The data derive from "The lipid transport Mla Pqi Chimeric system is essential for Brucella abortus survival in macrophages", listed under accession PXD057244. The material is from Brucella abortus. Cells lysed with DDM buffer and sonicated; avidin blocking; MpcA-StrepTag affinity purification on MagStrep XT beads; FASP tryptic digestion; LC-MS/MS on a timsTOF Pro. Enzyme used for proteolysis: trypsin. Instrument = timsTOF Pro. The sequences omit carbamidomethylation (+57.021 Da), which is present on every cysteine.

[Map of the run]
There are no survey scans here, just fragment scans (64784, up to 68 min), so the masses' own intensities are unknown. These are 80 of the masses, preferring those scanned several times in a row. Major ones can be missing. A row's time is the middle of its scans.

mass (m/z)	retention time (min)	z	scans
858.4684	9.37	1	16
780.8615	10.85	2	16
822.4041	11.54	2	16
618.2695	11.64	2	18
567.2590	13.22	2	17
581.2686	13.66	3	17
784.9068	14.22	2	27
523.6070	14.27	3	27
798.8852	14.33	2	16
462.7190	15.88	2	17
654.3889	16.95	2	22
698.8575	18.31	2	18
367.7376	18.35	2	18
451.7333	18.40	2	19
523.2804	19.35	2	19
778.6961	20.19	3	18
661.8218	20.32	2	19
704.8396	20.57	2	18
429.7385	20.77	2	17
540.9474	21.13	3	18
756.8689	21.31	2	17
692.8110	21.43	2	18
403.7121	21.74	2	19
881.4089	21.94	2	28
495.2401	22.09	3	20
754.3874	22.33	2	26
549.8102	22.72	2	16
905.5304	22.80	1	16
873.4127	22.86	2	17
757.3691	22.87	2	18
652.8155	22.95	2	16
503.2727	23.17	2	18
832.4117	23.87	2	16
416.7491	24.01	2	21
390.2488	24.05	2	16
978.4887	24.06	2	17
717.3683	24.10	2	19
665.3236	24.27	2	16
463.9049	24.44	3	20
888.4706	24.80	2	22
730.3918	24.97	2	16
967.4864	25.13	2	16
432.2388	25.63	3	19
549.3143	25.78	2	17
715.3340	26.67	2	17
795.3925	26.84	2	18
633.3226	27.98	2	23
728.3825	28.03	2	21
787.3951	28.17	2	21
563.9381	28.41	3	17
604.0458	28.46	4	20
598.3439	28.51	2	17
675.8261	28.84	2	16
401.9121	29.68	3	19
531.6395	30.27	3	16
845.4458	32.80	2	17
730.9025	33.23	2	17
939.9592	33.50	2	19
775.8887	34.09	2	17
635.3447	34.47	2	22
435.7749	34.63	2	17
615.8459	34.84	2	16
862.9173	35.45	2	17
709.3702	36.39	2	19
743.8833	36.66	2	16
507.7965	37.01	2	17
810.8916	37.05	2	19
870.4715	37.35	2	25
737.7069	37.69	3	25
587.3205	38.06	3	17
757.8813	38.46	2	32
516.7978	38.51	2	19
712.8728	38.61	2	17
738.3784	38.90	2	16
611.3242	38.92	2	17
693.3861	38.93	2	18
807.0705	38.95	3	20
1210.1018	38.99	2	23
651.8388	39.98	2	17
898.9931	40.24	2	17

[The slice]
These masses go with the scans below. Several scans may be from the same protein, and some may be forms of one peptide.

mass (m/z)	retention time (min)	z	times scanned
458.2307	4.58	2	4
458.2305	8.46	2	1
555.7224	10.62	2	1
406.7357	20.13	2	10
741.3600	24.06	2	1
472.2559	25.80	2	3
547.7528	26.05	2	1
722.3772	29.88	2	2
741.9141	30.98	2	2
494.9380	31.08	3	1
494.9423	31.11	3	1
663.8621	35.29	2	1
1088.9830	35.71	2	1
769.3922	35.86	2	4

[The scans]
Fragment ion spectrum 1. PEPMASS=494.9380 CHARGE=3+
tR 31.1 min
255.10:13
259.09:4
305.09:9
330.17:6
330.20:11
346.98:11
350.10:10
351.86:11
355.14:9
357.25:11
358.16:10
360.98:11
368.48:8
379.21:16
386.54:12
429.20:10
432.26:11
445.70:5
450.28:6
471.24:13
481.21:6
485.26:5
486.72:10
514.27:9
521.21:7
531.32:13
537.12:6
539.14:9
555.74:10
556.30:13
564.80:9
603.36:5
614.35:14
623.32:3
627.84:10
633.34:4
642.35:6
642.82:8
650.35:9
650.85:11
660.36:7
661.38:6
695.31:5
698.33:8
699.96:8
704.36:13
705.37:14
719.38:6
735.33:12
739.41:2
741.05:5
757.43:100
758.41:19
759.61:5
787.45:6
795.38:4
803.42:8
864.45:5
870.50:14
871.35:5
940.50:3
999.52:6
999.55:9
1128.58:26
Ions assigned: 432.26: y3 | 531.32: y4 | 660.36: y5 | 757.43: y6 | 379.21: y6^2+ | 870.50: y7 | 999.55: y8 | 1128.58: y9 | 564.80: y9^2+ | 642.35: y5-H2O | 739.41: y6-H2O | 556.30: y9-NH3^2+ | 358.16: internal-VEE | 429.20: internal-AVEE | 471.24: internal-VEEL
Sequence: ALAVEELPEVEKR [fairly high, 90%]
From: Peptide chain release factor 1 (prfA, Q57B22)

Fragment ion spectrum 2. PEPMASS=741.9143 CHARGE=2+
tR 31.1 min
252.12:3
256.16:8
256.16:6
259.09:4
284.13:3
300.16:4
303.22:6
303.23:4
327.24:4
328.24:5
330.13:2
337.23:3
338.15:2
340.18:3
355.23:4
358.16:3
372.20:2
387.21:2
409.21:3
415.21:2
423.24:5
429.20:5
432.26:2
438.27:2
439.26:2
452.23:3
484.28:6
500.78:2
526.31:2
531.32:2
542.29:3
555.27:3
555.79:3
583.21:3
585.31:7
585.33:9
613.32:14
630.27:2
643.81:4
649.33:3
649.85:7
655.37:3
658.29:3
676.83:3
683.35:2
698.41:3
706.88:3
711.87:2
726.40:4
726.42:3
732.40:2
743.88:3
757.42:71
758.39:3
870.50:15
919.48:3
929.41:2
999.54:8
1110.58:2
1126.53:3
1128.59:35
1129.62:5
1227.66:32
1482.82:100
The same neutral mass as scan 1, in a different charge state and at about the same time. The peaks in common include scan 1's y3, y4, y6, y7, y8 and y9.
Ions assigned: 303.22: y2 | 432.26: y3 | 531.32: y4 | 757.42: y6 | 870.50: y7 | 999.54: y8 | 1128.59: y9 | 1227.66: y10 | 649.85: y11^2+ | 256.16: b3 | 355.23: b4 | 484.28: b5 | 613.32: b6 | 726.40: b7 | 1110.58: y9-H2O | 555.79: y9-H2O^2+ | 337.23: b4-H2O | 327.24: a4 | 585.33: a6 | 698.41: a7 | 1482.82: precursor | 259.09: internal-EE | 300.16: internal-AVE | 358.16: internal-VEE
Sequence: ALAVEELPEVEKR [high, 99%]
From: Peptide chain release factor 1 (prfA, Q57B22)

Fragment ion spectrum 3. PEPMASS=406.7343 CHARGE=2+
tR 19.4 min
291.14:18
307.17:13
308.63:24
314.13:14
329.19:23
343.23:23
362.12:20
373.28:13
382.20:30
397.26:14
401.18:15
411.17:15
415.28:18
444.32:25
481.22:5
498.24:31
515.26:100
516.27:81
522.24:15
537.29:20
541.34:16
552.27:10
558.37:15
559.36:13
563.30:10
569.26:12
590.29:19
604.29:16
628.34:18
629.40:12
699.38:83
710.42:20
Ions assigned: 515.26: y4 | 628.34: y5 | 699.38: y6 | 401.18: y3-NH3 | 498.24: y4-NH3
Sequence: IALPQDR [fairly high, 95%]
From: Peptide chain release factor 1 (prfA, Q57B22)

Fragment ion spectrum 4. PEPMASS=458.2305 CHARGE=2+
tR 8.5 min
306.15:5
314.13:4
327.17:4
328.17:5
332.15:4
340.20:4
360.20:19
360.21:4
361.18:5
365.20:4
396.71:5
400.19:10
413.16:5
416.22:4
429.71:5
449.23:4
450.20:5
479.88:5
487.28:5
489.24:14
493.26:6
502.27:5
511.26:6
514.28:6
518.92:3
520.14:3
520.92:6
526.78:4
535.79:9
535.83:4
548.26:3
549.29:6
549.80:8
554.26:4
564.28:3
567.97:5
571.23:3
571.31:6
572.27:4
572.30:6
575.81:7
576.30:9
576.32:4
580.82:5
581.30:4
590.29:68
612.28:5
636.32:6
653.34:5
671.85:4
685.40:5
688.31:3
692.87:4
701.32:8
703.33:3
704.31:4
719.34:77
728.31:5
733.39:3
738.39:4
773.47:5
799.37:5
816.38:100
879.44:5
Ions assigned: 360.20: y4 | 489.24: y5 | 590.29: y6 | 719.34: y7 | 816.38: y8 | 572.27: y6-H2O | 701.32: y7-H2O | 400.19: y8-NH3^2+ | 449.23: precursor-H2O^2+
Sequence: VPETEAGGR [high, 99%]
From: Peptide chain release factor 1 (prfA, Q57B22)

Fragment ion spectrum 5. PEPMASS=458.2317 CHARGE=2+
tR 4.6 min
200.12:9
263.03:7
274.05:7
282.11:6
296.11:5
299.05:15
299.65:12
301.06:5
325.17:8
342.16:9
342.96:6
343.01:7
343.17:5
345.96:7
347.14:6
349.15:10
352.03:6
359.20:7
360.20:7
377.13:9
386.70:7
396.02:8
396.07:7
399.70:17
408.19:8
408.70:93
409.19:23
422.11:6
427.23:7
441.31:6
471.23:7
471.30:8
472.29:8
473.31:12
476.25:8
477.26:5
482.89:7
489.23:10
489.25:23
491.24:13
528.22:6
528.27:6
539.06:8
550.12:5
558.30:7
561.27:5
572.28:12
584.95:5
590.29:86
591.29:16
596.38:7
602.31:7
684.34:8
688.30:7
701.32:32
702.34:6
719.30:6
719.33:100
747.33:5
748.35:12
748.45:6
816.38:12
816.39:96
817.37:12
The same precursor as scan 4, but 4 min earlier. Recurring here: scan 4's y4, y5, y6, y7 and y8.
Ions assigned: 360.20: y4 | 489.25: y5 | 590.29: y6 | 719.33: y7 | 816.39: y8 | 408.70: y8^2+ | 427.23: b4 | 343.17: y4-NH3 | 471.23: y5-H2O | 572.28: y6-H2O | 701.32: y7-H2O | 399.70: y8-H2O^2+
Sequence: VPETEAGGR [high, 99%]
From: Peptide chain release factor 1 (prfA, Q57B22)

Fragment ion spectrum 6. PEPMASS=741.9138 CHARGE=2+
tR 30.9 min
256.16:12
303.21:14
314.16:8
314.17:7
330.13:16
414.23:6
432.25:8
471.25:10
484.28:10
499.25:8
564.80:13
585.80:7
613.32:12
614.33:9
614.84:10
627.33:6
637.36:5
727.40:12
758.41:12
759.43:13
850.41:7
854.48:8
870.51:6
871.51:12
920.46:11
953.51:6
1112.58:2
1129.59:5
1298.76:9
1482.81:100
Same precursor as scan 2 and at about the same time. Recurring here: scan 2's b3, b5, b6, y2, y3 and y7.
Ions assigned: 303.21: y2 | 432.25: y3 | 870.51: y7 | 564.80: y9^2+ | 614.33: y10^2+ | 256.16: b3 | 484.28: b5 | 613.32: b6 | 1482.81: precursor | 614.84: y10^2+ 13C
Sequence: ALAVEELPEVEKR [high, 99%]
From: Peptide chain release factor 1 (prfA, Q57B22)

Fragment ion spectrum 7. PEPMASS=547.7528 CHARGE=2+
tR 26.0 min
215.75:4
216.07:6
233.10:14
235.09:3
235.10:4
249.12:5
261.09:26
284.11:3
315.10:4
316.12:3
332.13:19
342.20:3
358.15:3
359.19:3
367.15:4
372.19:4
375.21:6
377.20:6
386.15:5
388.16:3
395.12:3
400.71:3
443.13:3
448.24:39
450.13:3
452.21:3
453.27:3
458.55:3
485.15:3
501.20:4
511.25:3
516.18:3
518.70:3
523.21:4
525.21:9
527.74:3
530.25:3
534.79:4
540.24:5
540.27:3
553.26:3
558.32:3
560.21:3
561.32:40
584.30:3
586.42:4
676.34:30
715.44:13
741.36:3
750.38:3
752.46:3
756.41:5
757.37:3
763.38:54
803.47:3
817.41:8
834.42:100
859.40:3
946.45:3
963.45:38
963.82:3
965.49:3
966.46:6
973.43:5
Ions assigned: 377.20: y3 | 448.24: y4 | 561.32: y5 | 676.34: y6 | 763.38: y7 | 834.42: y8 | 963.45: y9 | 261.09: b2 | 516.18: b5-H2O | 233.10: a2
Sequence: MEASDLAAMR [high, 99%]
From: Peptide chain release factor 1 (prfA, Q57B22)

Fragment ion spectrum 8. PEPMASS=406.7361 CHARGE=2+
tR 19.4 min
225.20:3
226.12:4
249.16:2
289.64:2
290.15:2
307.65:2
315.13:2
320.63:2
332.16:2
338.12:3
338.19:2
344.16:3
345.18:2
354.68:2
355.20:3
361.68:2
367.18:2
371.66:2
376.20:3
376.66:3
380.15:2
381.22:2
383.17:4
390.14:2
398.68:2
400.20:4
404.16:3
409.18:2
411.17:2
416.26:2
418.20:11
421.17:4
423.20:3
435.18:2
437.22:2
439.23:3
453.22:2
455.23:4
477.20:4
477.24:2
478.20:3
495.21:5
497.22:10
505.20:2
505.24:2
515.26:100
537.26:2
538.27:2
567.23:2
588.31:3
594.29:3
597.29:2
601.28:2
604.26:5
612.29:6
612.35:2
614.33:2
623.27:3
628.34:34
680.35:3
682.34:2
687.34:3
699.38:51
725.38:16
The same precursor as scan 3 and at about the same time. The peaks in common include that scan's y4, y5 and y6.
Ions assigned: 290.15: y2 | 418.20: y3 | 515.26: y4 | 628.34: y5 | 699.38: y6 | 400.20: y3-H2O | 226.12: internal-PQ
Sequence: IALPQDR [high, 99%]
From: Peptide chain release factor 1 (prfA, Q57B22)

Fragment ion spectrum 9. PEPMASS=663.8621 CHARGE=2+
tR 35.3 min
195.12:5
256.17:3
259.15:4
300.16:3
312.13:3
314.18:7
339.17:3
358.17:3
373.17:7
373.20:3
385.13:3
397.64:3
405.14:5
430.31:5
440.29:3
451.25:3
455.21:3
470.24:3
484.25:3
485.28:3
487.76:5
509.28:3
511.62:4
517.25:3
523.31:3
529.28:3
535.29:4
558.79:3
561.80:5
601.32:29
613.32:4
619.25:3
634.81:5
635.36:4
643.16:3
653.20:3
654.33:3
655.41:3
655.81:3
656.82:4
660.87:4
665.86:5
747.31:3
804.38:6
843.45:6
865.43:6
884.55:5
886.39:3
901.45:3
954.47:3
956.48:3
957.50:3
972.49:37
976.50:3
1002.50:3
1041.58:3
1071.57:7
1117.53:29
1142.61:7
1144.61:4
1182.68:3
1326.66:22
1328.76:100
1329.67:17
Against scan 2, the neutral mass is about 156.10 Da lighter. Recurring here: scan 2's b3 and b6. Shifted by that mass: that scan's y6 to 601.32 (y5 here), y8 to 843.45 (y7 here), y9 to 972.49 (y8 here).
Ions assigned: 601.32: y5 | 843.45: y7 | 972.49: y8 | 1142.61: y10 | 256.17: b3 | 613.32: b6 | 954.47: y8-H2O | 300.16: internal-AVE | 455.21: internal-PEVE
Sequence: ALAVEELPEVEK [high, 99%]
From: Peptide chain release factor 1 (prfA, Q57B22)

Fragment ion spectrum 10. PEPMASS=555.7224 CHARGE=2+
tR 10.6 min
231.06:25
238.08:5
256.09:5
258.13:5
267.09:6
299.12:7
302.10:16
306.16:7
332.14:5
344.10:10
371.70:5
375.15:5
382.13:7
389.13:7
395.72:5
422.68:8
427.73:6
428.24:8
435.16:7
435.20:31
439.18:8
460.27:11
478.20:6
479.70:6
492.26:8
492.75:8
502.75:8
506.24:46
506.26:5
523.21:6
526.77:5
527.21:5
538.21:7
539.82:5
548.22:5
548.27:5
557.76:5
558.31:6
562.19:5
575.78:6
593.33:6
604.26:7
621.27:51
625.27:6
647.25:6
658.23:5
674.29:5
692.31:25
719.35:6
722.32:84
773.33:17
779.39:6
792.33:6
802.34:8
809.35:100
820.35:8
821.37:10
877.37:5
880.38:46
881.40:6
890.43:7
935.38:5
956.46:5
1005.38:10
Ions assigned: 306.16: y2 | 435.20: y3 | 506.24: y4 | 621.27: y5 | 722.32: y6 | 809.35: y7 | 880.38: y8 | 231.06: b2 | 302.10: b3 | 389.13: b4 | 792.33: y7-NH3 | 658.23: b7-H2O | 375.15: internal-DAST
Sequence: DDASTDAEMR [high, 99%]
From: Peptide chain release factor 1 (prfA, Q57B22)

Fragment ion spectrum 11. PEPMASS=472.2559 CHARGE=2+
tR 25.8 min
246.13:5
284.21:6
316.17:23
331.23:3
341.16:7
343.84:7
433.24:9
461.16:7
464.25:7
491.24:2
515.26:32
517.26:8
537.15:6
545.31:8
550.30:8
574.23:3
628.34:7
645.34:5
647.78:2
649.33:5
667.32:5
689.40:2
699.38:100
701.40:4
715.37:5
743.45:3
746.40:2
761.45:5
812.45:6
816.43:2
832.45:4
Compared with scan 8, the neutral mass is about 131.04 Da heavier. Shared peaks include scan 8's y4, y5 and y6.
Ions assigned: 515.26: y4 | 628.34: y5 | 699.38: y6 | 812.45: y7 | 316.17: b3
Sequence: MIALPQDR [high, 99%]
From: Peptide chain release factor 1 (prfA, Q57B22)

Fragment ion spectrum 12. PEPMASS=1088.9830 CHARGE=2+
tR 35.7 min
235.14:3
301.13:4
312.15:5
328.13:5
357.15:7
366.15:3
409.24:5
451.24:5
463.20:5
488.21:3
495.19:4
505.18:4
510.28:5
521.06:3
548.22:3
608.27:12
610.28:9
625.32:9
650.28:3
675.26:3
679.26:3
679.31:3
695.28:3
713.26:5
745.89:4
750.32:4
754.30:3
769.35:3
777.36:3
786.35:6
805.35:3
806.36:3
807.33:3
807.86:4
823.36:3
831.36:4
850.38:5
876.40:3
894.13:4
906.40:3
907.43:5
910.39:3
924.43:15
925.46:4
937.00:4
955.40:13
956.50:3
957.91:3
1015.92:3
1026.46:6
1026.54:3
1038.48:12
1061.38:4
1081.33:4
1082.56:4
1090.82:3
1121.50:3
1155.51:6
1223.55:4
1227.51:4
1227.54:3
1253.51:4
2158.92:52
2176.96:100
Ions assigned: 409.24: y3 | 510.28: y4 | 625.32: y5 | 924.43: y8 | 1038.48: y9 | 1223.55: y11 | 906.40: y16^2+ | 366.15: b3 | 608.27: b5 | 823.36: b7 | 1253.51: b11 | 805.35: b7-H2O | 2176.96: precursor
Sequence: FSMIESQMANNPDSDTYVK [high, 98%]
From: Peptide chain release factor 1 (prfA, Q57B22)

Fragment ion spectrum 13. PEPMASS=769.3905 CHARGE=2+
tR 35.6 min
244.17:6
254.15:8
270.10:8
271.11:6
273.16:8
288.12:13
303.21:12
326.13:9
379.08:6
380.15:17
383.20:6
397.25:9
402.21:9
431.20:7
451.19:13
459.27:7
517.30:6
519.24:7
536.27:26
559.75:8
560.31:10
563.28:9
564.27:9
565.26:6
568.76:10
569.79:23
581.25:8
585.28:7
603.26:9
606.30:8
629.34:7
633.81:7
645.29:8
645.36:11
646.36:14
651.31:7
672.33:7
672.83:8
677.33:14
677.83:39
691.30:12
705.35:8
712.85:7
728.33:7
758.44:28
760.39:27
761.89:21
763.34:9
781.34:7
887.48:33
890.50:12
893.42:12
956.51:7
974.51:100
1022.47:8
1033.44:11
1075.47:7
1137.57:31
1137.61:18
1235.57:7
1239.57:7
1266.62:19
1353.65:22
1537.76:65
Ions assigned: 303.21: y3 | 517.30: y5 | 645.36: y6 | 758.44: y7 | 887.48: y8 | 974.51: y9 | 1137.57: y10 | 1266.62: y11 | 633.81: y11^2+ | 1353.65: y12 | 677.33: y12^2+ | 712.85: y13^2+ | 564.27: b5 | 651.31: b6 | 893.42: b8 | 1235.57: b11 | 956.51: y9-H2O | 254.15: b3-H2O | 383.20: b4-H2O | 244.17: a3 | 536.27: a5 | 760.39: precursor-H2O^2+ | 1537.76: precursor | 288.12: internal-ASE
Sequence: LASEYSELQDVVGK [high, 99%]
From: Peptide chain release factor 1 (prfA, Q57B22)

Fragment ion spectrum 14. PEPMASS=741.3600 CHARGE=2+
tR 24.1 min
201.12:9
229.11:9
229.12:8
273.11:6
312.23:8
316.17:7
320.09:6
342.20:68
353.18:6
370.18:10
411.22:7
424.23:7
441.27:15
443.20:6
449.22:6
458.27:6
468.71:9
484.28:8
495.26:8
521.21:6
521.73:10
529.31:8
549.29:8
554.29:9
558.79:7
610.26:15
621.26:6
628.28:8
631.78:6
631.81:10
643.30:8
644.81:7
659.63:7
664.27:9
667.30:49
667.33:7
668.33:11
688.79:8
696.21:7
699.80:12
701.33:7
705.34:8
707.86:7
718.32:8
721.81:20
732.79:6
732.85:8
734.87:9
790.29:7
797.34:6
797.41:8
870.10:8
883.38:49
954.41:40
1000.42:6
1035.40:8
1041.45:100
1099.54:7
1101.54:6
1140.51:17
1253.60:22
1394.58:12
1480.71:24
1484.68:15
Ions assigned: 424.23: y4 | 495.26: y5 | 667.30: y7 | 883.38: y9 | 954.41: y10 | 1041.45: y11 | 1140.51: y12 | 1253.60: y13 | 229.12: b2 | 342.20: b3 | 441.27: b4 | 468.71: y10-H2O^2+ | 797.41: b8-H2O | 732.85: precursor-NH3^2+
Sequence: VELVSASEGDAGGYK [high, 99%]
From: Peptide chain release factor 1 (prfA, Q57B22)

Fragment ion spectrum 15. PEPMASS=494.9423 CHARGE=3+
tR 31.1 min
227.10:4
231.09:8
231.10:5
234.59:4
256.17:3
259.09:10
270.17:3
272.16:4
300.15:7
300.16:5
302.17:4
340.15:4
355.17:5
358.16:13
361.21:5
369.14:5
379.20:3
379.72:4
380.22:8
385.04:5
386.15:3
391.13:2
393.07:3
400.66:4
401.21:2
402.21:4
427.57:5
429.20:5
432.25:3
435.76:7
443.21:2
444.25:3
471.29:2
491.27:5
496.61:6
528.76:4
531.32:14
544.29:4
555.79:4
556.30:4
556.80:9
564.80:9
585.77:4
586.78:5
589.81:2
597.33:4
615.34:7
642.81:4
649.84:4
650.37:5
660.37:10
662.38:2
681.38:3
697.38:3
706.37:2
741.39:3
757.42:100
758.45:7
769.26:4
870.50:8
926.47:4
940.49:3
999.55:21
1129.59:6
The same neutral mass as scan 6, at another charge and at about the same time. Recurring here: scan 6's b3, y3, y7 and y9^2+.
Ions assigned: 432.25: y3 | 531.32: y4 | 660.37: y5 | 757.42: y6 | 870.50: y7 | 435.76: y7^2+ | 999.55: y8 | 564.80: y9^2+ | 649.84: y11^2+ | 256.17: b3 | 491.27: y8-H2O^2+ | 555.79: y9-H2O^2+ | 697.38: y12-H2O^2+ | 227.10: internal-PE | 300.16: internal-AVE | 358.16: internal-VEE | 429.20: internal-AVEE
Sequence: ALAVEELPEVEKR [high, 99%]
From: Peptide chain release factor 1 (prfA, Q57B22)

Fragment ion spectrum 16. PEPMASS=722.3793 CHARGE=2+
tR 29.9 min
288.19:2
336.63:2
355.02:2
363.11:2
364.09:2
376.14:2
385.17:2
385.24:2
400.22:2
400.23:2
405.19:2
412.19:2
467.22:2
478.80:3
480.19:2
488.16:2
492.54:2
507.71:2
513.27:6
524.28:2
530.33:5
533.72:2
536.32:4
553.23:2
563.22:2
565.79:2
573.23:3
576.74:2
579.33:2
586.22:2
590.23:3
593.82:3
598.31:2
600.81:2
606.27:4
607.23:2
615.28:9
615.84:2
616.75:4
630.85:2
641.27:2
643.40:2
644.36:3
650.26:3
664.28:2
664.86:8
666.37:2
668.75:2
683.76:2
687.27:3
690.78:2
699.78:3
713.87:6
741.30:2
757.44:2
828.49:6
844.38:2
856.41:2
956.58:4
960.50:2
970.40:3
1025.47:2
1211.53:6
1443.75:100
Ions assigned: 530.33: y4 | 828.49: y7 | 956.58: y8 | 478.80: y8^2+ | 536.32: y9^2+ | 593.82: y10^2+ | 664.86: y12^2+ | 488.16: b5 | 400.22: y3-NH3 | 713.87: precursor-NH3^2+ | 1443.75: precursor
Sequence: DAADDKNAILEIR [high, 99%]
From: Peptide chain release factor 1 (prfA, Q57B22)

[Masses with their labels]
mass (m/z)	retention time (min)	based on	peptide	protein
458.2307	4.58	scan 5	VPETEAGGR	prfA
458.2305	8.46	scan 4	VPETEAGGR	prfA
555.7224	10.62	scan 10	DDASTDAEMR	prfA
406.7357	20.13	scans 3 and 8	IALPQDR	prfA
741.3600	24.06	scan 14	VELVSASEGDAGGYK	prfA
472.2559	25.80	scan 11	MIALPQDR	prfA
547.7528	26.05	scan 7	MEASDLAAMR	prfA
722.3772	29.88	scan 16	DAADDKNAILEIR	prfA
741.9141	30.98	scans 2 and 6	ALAVEELPEVEKR	prfA
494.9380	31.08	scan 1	ALAVEELPEVEKR	prfA
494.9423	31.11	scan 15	ALAVEELPEVEKR	prfA
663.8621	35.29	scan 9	ALAVEELPEVEK	prfA
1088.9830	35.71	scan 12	FSMIESQMANNPDSDTYVK	prfA
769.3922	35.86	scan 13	LASEYSELQDVVGK	prfA

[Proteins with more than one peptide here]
- Scans 1, 2, 3, 4, 5, 6, 7, 8, 9, 10, 11, 12, 13, 14, 15 and 16: 11 peptides of Peptide chain release factor 1 (prfA, Q57B22). These scans cover residues 1-8, 16-48, 57-89, 105-117, 147-161 and 188-196 of its 359 residues.